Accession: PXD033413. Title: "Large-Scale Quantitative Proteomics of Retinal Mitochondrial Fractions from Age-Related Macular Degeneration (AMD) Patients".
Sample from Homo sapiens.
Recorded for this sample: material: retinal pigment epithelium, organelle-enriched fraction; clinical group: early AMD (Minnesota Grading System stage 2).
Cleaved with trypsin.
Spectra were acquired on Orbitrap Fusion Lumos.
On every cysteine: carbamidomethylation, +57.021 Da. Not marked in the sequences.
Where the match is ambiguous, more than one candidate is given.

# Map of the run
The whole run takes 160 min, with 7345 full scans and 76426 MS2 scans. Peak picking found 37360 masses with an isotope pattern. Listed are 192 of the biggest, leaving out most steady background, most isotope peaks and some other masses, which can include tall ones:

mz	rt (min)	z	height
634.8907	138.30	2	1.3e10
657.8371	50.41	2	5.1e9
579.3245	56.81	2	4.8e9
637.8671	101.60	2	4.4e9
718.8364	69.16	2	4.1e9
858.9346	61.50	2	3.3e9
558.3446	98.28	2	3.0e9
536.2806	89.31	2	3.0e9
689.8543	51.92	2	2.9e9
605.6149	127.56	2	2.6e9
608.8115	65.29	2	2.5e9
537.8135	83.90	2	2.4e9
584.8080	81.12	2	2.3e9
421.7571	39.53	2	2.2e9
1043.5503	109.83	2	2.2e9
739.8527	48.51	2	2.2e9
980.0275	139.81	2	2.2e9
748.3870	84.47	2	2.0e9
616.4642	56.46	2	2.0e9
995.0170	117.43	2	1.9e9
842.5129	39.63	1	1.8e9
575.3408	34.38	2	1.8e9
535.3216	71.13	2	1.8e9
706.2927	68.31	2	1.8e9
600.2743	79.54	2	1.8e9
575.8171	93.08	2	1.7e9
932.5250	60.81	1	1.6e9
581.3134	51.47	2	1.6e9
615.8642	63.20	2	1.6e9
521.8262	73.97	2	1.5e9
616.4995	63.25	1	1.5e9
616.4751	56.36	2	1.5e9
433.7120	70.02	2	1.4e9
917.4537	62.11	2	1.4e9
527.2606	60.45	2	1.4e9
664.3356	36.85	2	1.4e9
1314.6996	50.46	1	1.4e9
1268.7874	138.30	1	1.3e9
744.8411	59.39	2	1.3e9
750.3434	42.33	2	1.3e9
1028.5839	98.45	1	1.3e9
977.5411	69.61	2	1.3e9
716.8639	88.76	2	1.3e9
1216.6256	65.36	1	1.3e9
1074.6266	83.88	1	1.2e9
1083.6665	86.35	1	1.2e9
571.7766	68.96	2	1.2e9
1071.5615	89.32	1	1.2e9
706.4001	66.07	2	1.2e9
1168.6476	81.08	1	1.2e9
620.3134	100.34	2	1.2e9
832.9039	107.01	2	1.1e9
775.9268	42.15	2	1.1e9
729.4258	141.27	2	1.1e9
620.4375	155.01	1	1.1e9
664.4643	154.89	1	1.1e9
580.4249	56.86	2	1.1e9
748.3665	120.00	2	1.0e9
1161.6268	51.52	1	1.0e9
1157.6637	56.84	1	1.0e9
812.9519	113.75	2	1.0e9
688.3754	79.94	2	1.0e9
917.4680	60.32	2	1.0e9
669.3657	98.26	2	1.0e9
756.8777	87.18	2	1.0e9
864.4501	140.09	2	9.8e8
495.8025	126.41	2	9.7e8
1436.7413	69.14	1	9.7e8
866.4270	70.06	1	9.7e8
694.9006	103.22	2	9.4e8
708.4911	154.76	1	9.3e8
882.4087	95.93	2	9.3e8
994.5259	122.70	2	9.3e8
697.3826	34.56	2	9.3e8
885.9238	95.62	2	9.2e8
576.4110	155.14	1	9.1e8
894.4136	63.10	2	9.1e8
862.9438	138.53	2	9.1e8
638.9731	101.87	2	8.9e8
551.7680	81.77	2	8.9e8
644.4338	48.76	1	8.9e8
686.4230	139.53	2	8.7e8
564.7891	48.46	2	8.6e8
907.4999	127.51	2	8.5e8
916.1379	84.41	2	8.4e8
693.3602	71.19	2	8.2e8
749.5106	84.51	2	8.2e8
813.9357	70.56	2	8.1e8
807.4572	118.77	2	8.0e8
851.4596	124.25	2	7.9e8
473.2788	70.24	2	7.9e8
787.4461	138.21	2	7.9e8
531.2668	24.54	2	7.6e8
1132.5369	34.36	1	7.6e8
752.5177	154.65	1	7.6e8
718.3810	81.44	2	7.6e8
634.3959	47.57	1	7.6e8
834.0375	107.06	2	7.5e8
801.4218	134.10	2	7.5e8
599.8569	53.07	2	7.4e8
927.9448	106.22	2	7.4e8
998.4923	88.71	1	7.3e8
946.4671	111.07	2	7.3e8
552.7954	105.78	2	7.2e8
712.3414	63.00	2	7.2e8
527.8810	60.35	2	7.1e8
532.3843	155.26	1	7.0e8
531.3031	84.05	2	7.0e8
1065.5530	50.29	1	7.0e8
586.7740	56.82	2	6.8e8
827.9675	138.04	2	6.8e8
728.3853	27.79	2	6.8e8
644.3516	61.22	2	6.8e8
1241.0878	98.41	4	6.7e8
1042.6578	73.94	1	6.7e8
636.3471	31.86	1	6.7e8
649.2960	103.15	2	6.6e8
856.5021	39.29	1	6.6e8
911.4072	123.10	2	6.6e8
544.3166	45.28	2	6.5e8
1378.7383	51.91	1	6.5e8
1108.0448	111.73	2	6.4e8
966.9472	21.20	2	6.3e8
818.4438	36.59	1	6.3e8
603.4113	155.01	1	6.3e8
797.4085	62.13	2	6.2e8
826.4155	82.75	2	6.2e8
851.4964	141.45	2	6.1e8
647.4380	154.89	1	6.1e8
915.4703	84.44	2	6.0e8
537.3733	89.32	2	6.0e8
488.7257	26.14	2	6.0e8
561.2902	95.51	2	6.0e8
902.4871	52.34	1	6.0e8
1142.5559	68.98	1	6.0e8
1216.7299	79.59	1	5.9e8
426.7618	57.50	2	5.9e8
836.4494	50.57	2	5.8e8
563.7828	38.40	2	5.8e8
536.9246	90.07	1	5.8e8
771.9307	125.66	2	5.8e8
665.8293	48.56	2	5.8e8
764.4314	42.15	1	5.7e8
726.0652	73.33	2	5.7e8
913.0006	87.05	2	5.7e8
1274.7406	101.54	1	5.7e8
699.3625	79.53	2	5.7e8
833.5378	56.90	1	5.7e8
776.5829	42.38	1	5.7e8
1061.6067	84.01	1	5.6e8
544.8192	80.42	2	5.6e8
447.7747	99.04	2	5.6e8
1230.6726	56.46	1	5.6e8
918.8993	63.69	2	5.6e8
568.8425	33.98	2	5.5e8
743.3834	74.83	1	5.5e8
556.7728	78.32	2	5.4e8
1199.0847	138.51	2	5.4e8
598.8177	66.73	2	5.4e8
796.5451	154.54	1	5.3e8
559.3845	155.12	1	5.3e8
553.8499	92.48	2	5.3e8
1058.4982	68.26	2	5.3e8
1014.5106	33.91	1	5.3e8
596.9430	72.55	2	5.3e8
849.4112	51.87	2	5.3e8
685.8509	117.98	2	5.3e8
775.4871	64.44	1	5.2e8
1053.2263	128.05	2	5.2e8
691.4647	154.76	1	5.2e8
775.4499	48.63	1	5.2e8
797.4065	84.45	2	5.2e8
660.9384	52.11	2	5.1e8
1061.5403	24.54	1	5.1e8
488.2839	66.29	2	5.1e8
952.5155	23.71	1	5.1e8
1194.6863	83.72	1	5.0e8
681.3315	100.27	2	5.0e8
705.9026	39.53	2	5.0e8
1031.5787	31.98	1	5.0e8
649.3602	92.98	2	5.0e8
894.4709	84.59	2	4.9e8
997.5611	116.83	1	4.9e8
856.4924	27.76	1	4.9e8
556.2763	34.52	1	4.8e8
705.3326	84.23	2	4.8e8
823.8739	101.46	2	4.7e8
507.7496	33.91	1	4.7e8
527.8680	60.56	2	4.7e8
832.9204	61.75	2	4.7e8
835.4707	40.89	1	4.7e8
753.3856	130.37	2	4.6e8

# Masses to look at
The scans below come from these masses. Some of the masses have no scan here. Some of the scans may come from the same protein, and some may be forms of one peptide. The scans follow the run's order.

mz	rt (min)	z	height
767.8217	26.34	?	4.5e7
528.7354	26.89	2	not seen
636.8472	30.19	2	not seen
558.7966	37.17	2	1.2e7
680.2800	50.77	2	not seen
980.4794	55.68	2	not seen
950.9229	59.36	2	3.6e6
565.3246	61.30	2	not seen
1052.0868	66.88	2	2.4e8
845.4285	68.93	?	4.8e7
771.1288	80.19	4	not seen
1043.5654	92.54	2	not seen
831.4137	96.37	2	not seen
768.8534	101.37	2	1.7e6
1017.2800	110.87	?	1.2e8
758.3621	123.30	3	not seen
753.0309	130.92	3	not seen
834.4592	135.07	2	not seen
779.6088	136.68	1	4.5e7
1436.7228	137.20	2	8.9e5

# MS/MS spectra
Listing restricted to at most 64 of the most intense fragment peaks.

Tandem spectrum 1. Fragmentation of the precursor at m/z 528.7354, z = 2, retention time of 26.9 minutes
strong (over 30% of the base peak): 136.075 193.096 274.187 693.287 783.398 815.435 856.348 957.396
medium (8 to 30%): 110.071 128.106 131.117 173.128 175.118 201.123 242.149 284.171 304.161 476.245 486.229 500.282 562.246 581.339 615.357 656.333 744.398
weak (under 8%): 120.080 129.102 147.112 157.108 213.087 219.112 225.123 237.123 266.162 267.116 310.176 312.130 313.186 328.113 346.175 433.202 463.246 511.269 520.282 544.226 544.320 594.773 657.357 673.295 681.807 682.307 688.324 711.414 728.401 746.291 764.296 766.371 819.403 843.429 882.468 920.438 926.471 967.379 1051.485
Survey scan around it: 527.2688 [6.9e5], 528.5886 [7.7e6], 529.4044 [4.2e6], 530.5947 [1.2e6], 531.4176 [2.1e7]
Sequences that fit:
#1 VTYMEEER (prob. 99%)
Protein: Heat shock 70 kDa protein 4 (HSPA4, P34932)
Ions assigned: 175.118 is y1, 304.161 is y2, 433.202 is y3, 562.246 is y4, 693.287 is y5, 856.348 is y6, 957.396 is y7, 201.123 is b2, 157.108 is y1-H2O, 346.175 is b3-H2O, 173.128 is a2, 136.075 is Imm-Y
Likely also present: LQAEAQQLR (2+, m/z 528.79): 242.149 is b2, 313.186 is b3, 544.320 is y4, 615.357 is y5, 744.398 is y6, 815.435 is y7, 882.468 is b8

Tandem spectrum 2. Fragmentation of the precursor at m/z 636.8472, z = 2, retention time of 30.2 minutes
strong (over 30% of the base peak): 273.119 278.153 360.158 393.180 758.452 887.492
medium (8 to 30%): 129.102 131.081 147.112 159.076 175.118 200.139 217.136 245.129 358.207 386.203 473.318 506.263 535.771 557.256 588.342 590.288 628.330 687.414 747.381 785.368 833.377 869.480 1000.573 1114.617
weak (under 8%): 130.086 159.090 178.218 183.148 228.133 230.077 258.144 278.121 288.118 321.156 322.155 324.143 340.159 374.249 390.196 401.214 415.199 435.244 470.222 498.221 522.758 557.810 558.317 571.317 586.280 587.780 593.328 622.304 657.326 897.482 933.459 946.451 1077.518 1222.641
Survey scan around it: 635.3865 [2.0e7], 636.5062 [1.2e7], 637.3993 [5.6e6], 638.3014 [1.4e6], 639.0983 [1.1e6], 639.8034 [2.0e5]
Sequences that fit:
#1 SANIEAVDVAKR (prob. 99%)
Protein: Glycine dehydrogenase (decarboxylating), mitochondrial (GLDC, P23378)
Ions assigned: 175.118 is y1, 374.249 is y3, 473.318 is y4, 588.342 is y5, 687.414 is y6, 758.452 is y7, 887.492 is y8, 1000.573 is y9, 1114.617 is y10, 557.810 is y10 2+, 593.328 is y11 2+, 159.076 is b2, 273.119 is b3, 386.203 is b4, 586.280 is b6, 571.317 is y5-NH3, 869.480 is y8-H2O, 435.244 is y8-H2O 2+, 498.221 is b5-NH3, 131.081 is a2, 358.207 is a4, 628.330 is p-NH3 2+, 200.139 is int(AK), 228.133 is int(NI), 558.317 is y10 2+ M+1

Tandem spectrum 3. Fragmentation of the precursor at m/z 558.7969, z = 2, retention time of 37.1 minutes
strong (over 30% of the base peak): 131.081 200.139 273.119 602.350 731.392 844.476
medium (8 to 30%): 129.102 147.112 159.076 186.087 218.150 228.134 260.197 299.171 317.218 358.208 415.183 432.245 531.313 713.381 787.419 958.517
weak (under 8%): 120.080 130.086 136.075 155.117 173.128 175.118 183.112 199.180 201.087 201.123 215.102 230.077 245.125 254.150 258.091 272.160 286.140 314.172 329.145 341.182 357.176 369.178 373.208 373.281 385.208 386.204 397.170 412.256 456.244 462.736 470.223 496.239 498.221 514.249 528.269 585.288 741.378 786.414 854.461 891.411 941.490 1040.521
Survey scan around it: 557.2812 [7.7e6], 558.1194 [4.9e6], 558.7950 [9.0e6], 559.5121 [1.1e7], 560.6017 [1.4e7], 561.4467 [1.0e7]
Compared with scan 2, the neutral mass is about 156.10 Da lighter. Shared peaks include that scan's b2, b3 and b4. Moved by the same mass: that scan's y3 to 218.150 (y2 here), y4 to 317.218 (y3 here), y5 to 432.245 (y4 here), y6 to 531.313 (y5 here), y7 to 602.350 (y6 here).
Sequences that fit:
#1 SANIEAVDVAK (prob. 99%)
Protein: Glycine dehydrogenase (decarboxylating), mitochondrial (GLDC, P23378)
Ions assigned: 147.112 is y1, 218.150 is y2, 317.218 is y3, 432.245 is y4, 531.313 is y5, 602.350 is y6, 731.392 is y7, 844.476 is y8, 958.517 is y9, 159.076 is b2, 273.119 is b3, 386.204 is b4, 129.102 is y1-H2O, 130.086 is y1-NH3, 200.139 is y2-H2O, 201.123 is y2-NH3, 713.381 is y7-H2O, 941.490 is y9-NH3, 369.178 is b4-NH3, 498.221 is b5-NH3, 131.081 is a2, 245.125 is a3, 358.208 is a4, 186.087 is int(AN), 201.087 is int(EA), 215.102 is int(VD), 228.134 is int(NI), 286.140 is int(AVD), 299.171 is int(ANI), 314.172 is int(IEA), 357.176 is int(NIE), 385.208 is int(AVDV), 415.183 is int(EAVD)

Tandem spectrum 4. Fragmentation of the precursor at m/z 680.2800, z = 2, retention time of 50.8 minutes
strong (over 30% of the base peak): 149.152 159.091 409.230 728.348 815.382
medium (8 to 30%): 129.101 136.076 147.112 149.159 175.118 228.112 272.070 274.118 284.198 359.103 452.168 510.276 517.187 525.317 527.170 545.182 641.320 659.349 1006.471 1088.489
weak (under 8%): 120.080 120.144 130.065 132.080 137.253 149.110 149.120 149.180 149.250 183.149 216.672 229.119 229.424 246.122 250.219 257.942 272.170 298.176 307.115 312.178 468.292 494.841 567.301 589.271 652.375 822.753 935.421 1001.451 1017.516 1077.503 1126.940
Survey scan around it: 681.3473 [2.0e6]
Sequences that fit:
#1 CQ(-17.03)SWSSMTPHR (prob. 90%)
Protein: Plasminogen (PLG, P00747) (or a close relative)
Ions assigned: 175.118 is y1, 312.178 is y2, 409.230 is y3, 510.276 is y4, 641.320 is y5, 728.348 is y6, 815.382 is y7, 1001.451 is y8, 1088.489 is y9, 272.070 is b2, 359.103 is b3, 545.182 is b4, 527.170 is b4-H2O, 517.187 is a4, 246.122 is int(SW-CO), 274.118 is int(SW), 159.091 is Imm-W

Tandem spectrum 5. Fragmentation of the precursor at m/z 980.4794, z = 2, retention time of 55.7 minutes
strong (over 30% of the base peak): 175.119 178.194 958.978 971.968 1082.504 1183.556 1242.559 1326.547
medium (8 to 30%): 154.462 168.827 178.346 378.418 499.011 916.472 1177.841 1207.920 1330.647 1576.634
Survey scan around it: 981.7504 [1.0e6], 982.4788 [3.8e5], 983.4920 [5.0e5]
Sequences that fit: no reliable match

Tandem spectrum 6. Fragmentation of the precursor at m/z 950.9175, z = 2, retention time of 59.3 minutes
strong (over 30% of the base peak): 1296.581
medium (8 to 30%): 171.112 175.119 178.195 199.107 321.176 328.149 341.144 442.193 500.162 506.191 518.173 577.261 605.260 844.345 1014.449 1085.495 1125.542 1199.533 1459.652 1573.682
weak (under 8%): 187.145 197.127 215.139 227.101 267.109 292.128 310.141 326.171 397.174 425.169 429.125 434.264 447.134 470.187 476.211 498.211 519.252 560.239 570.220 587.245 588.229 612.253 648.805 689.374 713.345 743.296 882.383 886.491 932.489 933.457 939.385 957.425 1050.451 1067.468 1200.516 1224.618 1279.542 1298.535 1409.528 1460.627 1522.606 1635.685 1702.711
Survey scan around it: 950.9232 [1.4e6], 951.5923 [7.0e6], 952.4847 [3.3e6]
Sequences that fit:
#1 TPENYPNAGLTMNYCR (prob. 99%)
Protein: Plasminogen (PLG, P00747)
Ions assigned: 175.119 is y1, 498.211 is y3, 612.253 is y4, 743.296 is y5, 844.345 is y6, 957.425 is y7, 1014.449 is y8, 1085.495 is y9, 1199.533 is y10, 1296.581 is y11, 648.805 is y11 2+, 1459.652 is y12, 1573.682 is y13, 1702.711 is y14, 199.107 is b2, 328.149 is b3, 442.193 is b4, 605.260 is b5, 1067.468 is y9-H2O, 1279.542 is y11-NH3, 310.141 is b3-H2O, 425.169 is b4-NH3, 587.245 is b5-H2O, 588.229 is b5-NH3, 171.112 is a2, 577.261 is a5, 187.145 is int(LT-CO), 197.127 is int(LT-H2O), 215.139 is int(LT), 227.101 is int(PE), 341.144 is int(PEN)

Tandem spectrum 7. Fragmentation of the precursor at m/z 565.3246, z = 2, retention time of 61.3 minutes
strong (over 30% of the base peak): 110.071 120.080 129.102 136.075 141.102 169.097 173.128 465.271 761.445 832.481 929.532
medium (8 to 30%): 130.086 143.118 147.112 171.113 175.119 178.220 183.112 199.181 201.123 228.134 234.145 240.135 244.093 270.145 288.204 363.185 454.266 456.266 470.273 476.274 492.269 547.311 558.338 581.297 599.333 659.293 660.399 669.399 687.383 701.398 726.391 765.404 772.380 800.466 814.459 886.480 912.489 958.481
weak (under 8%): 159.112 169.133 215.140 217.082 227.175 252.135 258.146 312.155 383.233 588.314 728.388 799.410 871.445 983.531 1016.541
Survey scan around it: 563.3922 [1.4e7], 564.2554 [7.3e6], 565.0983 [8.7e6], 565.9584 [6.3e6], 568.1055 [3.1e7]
Sequences that fit:
#1 SIPATLALESK (prob. 99%)
Protein: Syntaxin-binding protein 4 (STXBP4, Q6ZWJ1)
Ions assigned: 147.112 is y1, 234.145 is y2, 363.185 is y3, 476.274 is y4, 547.311 is y5, 660.399 is y6, 761.445 is y7, 832.481 is y8, 929.532 is y9, 465.271 is y9 2+, 201.123 is b2, 983.531 is b10, 129.102 is y1-H2O, 130.086 is y1-NH3, 814.459 is y8-H2O, 456.266 is y9-H2O 2+, 183.112 is b2-H2O, 173.128 is a2, 141.102 is int(PA-CO), 169.097 is int(PA), 215.140 is int(TL), 217.082 is int(ES), 252.135 is int(PAT-H2O), 270.145 is int(PAT), 454.266 is int(PATLA)

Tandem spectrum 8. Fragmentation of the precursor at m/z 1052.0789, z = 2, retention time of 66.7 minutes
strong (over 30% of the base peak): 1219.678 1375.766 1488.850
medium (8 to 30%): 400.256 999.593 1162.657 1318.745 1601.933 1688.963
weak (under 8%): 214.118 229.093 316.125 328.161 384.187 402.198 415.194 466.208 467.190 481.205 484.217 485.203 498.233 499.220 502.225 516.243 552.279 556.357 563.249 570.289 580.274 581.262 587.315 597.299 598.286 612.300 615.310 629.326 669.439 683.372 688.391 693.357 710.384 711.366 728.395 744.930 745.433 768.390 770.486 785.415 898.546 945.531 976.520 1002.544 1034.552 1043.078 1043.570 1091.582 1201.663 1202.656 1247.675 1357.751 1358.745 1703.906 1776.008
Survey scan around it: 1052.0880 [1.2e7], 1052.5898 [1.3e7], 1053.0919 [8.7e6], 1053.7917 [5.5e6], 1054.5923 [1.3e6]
Sequences that fit:
#1 VNNSSLIGVGYTQTLRPGVK (prob. 99%)
Protein: Non-selective voltage-gated ion channel VDAC2 (VDAC2, P45880)
Ions assigned: 400.256 is y4, 556.357 is y5, 669.439 is y6, 770.486 is y7, 898.546 is y8, 999.593 is y9, 1162.657 is y10, 1219.678 is y11, 1318.745 is y12, 1375.766 is y13, 688.391 is y13 2+, 1488.850 is y14, 744.930 is y14 2+, 1601.933 is y15, 1688.963 is y16, 1776.008 is y17, 945.531 is y18 2+, 1002.544 is y19 2+, 214.118 is b2, 328.161 is b3, 415.194 is b4, 502.225 is b5, 615.310 is b6, 728.395 is b7, 785.415 is b8, 1703.906 is b16, 1201.663 is y11-H2O, 1202.656 is y11-NH3, 1357.751 is y13-H2O, 1358.745 is y13-NH3, 484.217 is b5-H2O, 485.203 is b5-NH3, 597.299 is b6-H2O, 598.286 is b6-NH3, 710.384 is b7-H2O, 711.366 is b7-NH3, 768.390 is b8-NH3, 587.315 is a6, 1043.078 is p-H2O 2+, 1043.570 is p-NH3 2+, 229.093 is int(NN), 316.125 is int(NNS), 402.198 is int(NSSL), 745.433 is y14 2+ M+1

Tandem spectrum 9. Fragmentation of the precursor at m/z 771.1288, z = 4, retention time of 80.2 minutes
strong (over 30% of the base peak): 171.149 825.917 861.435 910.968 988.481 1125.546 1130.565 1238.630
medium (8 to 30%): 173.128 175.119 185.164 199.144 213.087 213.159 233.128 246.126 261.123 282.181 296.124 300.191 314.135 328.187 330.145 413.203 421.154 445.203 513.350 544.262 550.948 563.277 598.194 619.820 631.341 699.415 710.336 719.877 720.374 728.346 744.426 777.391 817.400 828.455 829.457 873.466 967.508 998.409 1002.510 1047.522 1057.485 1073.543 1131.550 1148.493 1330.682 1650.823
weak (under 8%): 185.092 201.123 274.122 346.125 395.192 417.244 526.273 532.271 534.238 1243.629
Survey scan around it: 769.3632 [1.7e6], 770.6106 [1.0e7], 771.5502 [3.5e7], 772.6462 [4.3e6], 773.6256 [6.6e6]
Sequences that fit:
#1 VVETDPSPYCIVAPDTVIHCEGEPIKR (prob. 99%)
Protein: Transitional endoplasmic reticulum ATPase (VCP, P55072)
Ions assigned: 175.119 is y1, 513.350 is y4, 699.415 is y6, 828.455 is y7, 1125.546 is y9, 563.277 is y9 2+, 1238.630 is y10, 619.820 is y10 2+, 719.877 is y12 2+, 777.391 is y13 2+, 1650.823 is y14, 825.917 is y14 2+, 550.948 is y14 3+, 861.435 is y15 2+, 910.968 is y16 2+, 967.508 is y17 2+, 199.144 is b2, 328.187 is b3, 544.262 is b5, 728.346 is b7, 1148.493 is b10, 1047.522 is b19 2+, 817.400 is y14-NH3 2+, 710.336 is b7-H2O, 171.149 is a2, 300.191 is a3, 173.128 is int(TV-CO), 185.092 is int(PS), 185.164 is int(IV-CO), 201.123 is int(TV), 213.087 is int(DP), 213.159 is int(IV), 233.128 is int(PY-CO), 246.126 is int(CI-CO), 261.123 is int(PY), 274.122 is int(CI), 296.124 is int(TDP-H2O), 314.135 is int(TDP), 346.125 is int(ETD), 413.203 is int(PDTV), 421.154 is int(PYC), 534.238 is int(PYCI), 720.374 is y12 2+ M+1

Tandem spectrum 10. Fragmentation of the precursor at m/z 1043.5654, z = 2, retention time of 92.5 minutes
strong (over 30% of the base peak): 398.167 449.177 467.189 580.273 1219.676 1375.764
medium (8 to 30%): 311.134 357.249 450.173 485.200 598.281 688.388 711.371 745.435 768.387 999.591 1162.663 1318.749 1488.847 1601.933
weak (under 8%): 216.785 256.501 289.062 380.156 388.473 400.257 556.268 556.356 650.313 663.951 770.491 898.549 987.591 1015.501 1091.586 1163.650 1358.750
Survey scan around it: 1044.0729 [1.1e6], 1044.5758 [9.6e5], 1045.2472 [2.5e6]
Sequences that fit:
#1 VN(-17.03)NSSLIGVGYTQTLRPGVK (prob. 35%)
#2 VNN(-17.03)SSLIGVGYTQTLRPGVK (prob. 35%)
#3 anything else (prob. 30%)
Protein: Non-selective voltage-gated ion channel VDAC2 (VDAC2, P45880), if the peptide is right
Ions assigned (first sequence): 400.257 is y4, 556.356 is y5, 770.491 is y7, 898.549 is y8, 999.591 is y9, 1162.663 is y10, 1219.676 is y11, 1318.749 is y12, 1375.764 is y13, 688.388 is y13 2+, 1488.847 is y14, 1601.933 is y15, 311.134 is b3, 398.167 is b4, 485.200 is b5, 598.281 is b6, 711.371 is b7, 768.387 is b8, 1358.750 is y13-NH3, 380.156 is b4-H2O, 467.189 is b5-H2O, 580.273 is b6-H2O

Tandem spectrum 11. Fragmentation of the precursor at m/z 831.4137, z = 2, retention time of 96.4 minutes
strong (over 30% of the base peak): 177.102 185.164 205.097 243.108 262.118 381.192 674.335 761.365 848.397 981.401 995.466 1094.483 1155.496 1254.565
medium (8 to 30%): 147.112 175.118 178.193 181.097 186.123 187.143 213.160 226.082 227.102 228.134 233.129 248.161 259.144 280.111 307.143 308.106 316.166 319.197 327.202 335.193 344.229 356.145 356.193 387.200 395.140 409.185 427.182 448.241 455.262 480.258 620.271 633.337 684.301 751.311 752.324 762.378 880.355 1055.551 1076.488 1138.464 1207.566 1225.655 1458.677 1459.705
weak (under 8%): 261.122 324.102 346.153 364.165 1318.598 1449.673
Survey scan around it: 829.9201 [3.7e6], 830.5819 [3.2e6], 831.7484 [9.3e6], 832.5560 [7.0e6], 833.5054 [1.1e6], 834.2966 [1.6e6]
Sequences that fit:
#1 VINQILTEMD(-18.01)GMSTK (prob. 85%)
#2 anything else (prob. 15%)
Protein: Transitional endoplasmic reticulum ATPase (VCP, P55072)
Ions assigned: 147.112 is y1, 248.161 is y2, 335.193 is y3, 620.271 is y6, 751.311 is y7, 880.355 is y8, 981.401 is y9, 1094.483 is y10, 1207.566 is y11, 1449.673 is y13, 213.160 is b2, 327.202 is b3, 455.262 is b4, 1318.598 is y12-NH3, 185.164 is a2, 356.193 is int(INQ)

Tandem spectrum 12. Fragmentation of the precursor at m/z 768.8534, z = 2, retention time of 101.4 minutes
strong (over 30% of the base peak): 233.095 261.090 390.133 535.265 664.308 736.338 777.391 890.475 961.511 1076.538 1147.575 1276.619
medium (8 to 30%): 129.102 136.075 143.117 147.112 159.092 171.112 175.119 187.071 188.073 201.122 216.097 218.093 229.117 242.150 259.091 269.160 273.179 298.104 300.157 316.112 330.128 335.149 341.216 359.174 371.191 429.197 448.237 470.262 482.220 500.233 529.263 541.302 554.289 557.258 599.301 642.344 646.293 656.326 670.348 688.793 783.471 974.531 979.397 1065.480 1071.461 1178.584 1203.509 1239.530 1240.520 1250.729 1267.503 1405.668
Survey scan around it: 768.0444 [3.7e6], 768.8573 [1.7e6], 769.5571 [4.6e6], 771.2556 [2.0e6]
Sequences that fit:
#1 MEEADALIESLCR (prob. 99%)
Protein: 26S proteasome non-ATPase regulatory subunit 1 (PSMD1, Q99460)
Ions assigned: 175.119 is y1, 335.149 is y2, 448.237 is y3, 535.265 is y4, 664.308 is y5, 777.391 is y6, 890.475 is y7, 961.511 is y8, 1076.538 is y9, 1147.575 is y10, 1276.619 is y11, 1405.668 is y12, 261.090 is b2, 390.133 is b3, 646.293 is y5-H2O, 1071.461 is b10-H2O, 233.095 is a2, 187.071 is int(AD), 201.122 is int(SL), 259.091 is int(EE), 298.104 is int(EAD-H2O), 300.157 is int(DAL), 316.112 is int(EAD), 330.128 is int(EEA), 371.191 is int(ADAL)

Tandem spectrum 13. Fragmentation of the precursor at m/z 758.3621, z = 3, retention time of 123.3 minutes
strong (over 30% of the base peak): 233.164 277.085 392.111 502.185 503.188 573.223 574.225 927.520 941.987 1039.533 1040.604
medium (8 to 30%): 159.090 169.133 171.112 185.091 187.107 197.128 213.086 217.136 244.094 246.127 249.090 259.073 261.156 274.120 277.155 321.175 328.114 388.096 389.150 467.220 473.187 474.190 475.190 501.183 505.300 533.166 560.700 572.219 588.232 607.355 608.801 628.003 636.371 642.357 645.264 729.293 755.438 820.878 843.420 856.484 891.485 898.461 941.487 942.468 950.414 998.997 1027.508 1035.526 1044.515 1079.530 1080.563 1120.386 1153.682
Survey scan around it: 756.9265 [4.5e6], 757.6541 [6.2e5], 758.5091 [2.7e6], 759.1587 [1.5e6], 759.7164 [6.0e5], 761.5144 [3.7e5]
Sequences that fit:
#1 M(+15.99)EDPVCENEILATLHAISSK (prob. 99%)
Protein: Glycine dehydrogenase (decarboxylating), mitochondrial (GLDC, P23378)
Ions assigned: 321.175 is y3, 505.300 is y5, 642.357 is y6, 755.438 is y7, 856.484 is y8, 927.520 is y9, 1040.604 is y10, 1153.682 is y11, 843.420 is y15 2+, 941.487 is y17 2+, 998.997 is y18 2+, 277.085 is b2, 392.111 is b3, 588.232 is b5, 1120.386 is b9, 213.086 is b2-CH4SO, 259.073 is b2-H2O, 328.114 is b3-CH4SO, 249.090 is a2, 389.150 is int(VCE), 503.188 is int(VCEN), 533.166 is int(CENE), 941.987 is y17 2+ M+1

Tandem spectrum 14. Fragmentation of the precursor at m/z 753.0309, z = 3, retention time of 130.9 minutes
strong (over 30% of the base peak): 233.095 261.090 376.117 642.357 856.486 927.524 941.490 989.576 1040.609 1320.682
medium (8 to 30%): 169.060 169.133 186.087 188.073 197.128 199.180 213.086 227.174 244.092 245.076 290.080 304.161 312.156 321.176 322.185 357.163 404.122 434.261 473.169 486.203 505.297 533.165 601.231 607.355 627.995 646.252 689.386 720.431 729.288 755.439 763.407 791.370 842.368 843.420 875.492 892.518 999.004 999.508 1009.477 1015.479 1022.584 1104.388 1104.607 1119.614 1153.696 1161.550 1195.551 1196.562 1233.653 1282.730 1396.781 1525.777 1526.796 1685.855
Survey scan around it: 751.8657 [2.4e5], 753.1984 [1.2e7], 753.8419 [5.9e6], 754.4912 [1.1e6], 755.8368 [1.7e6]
Against scan 13, the neutral mass is about 15.99 Da lighter. Shared peaks include that scan's y7, y8, y9, y10, y11, y15 2+, y17 2+ and y18 2+. Moved by the same mass: that scan's b2 to 261.090, b3 to 376.117, b9 to 1104.388.
Sequences that fit:
#1 MEDPVCENEILATLHAISSK (prob. 99%)
Protein: Glycine dehydrogenase (decarboxylating), mitochondrial (GLDC, P23378)
Ions assigned: 321.176 is y3, 434.261 is y4, 505.297 is y5, 642.357 is y6, 755.439 is y7, 856.486 is y8, 927.524 is y9, 1040.609 is y10, 1153.696 is y11, 1282.730 is y12, 1396.781 is y13, 763.407 is y14 2+, 1685.855 is y15, 843.420 is y15 2+, 941.490 is y17 2+, 627.995 is y17 3+, 999.004 is y18 2+, 261.090 is b2, 376.117 is b3, 473.169 is b4, 1104.388 is b9, 233.095 is a2, 169.133 is int(PV-CO), 197.128 is int(PV), 199.180 is int(IL-CO), 213.086 is int(DP), 227.174 is int(IL), 244.092 is int(EN), 245.076 is int(ED), 290.080 is int(CE), 312.156 is int(DPV), 322.185 is int(LHA), 404.122 is int(CEN), 486.203 is int(PVCE), 533.165 is int(CENE), 729.288 is int(PVCENE), 999.508 is y18 2+ M+1

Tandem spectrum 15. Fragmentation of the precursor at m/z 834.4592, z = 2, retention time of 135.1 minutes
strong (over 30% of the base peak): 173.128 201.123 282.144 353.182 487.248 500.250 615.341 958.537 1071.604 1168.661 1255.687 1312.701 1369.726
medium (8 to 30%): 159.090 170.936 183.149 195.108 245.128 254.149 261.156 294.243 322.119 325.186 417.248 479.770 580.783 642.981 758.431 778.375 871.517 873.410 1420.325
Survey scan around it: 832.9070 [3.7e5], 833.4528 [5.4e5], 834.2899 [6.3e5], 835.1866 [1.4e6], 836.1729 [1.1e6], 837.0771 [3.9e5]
Sequences that fit:
#1 (-18.01)-EVAAFPLPFVKPENK (prob. 75%)
#2 anything else (prob. 25%)
Protein: Glycine dehydrogenase (decarboxylating), mitochondrial (GLDC, P23378), if the peptide is right
Ions assigned: 261.156 is y2, 487.248 is y4, 615.341 is y5, 958.537 is y8, 479.770 is y8 2+, 1071.604 is y9, 1168.661 is y10, 282.144 is b3, 353.182 is b4, 500.250 is b5, 1369.726 is y12-NH3, 254.149 is a3, 325.186 is a4, 245.128 is int(FP)

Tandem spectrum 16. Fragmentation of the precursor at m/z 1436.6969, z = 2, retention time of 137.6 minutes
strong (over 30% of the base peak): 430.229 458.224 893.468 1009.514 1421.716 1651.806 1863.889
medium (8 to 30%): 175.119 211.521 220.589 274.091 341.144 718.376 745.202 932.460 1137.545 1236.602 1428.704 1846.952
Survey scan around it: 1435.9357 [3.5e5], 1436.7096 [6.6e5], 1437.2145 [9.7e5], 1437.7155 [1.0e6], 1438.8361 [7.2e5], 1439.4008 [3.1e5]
Sequences that fit:
#1 DVSGVLFQYPDTEGKVEDFTELVER (prob. 90%)
Protein: Glycine dehydrogenase (decarboxylating), mitochondrial (GLDC, P23378)
Ions assigned: 175.119 is y1, 893.468 is y7, 1137.545 is y9, 1236.602 is y10, 1421.716 is y12, 1651.806 is y14, 1863.889 is y16, 932.460 is y16 2+, 458.224 is b5, 718.376 is b7, 1009.514 is b9, 341.144 is b4-H2O, 430.229 is a5

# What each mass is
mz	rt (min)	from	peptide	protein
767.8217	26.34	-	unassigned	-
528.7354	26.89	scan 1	VTYMEEER	HSPA4
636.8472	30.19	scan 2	SANIEAVDVAKR	GLDC
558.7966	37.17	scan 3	SANIEAVDVAK	GLDC
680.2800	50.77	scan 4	CQ(-17.03)SWSSMTPHR	PLG (or a close relative)
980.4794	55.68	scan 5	unassigned	-
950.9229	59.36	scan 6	TPENYPNAGLTMNYCR	PLG
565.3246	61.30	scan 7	SIPATLALESK	STXBP4
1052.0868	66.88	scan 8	VNNSSLIGVGYTQTLRPGVK	VDAC2
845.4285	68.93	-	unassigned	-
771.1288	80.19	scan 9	VVETDPSPYCIVAPDTVIHCEGEPIKR	VCP
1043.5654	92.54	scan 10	VN(-17.03)NSSLIGVGYTQTLRPGVK (only a guess)	VDAC2, if the peptide is right
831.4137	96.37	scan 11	VINQILTEMD(-18.01)GMSTK	VCP
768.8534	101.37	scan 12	MEEADALIESLCR	PSMD1
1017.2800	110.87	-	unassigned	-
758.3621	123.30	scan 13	M(+15.99)EDPVCENEILATLHAISSK	GLDC
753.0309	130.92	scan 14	MEDPVCENEILATLHAISSK	GLDC
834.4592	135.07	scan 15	(-18.01)-EVAAFPLPFVKPENK (uncertain)	GLDC, if the peptide is right
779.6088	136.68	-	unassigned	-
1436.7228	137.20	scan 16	DVSGVLFQYPDTEGKVEDFTELVER	GLDC

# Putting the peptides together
- Scans 2, 3, 13, 14 and 16: 4 peptides of Glycine dehydrogenase (decarboxylating), mitochondrial (GLDC, P23378). These scans cover residues 107-126, 258-282 and 873-884 of its 1020 residues. Scan 15 may belong here too.
- Scans 4 and 6: 2 peptides of Plasminogen (PLG, P00747). These scans cover residues 398-408 and 412-427 of its 810 residues. 1 of the peptides could also come from a close relative.
- Scans 9 and 11: 2 peptides of Transitional endoplasmic reticulum ATPase (VCP, P55072). These scans cover residues 165-191 and 600-614 of its 806 residues.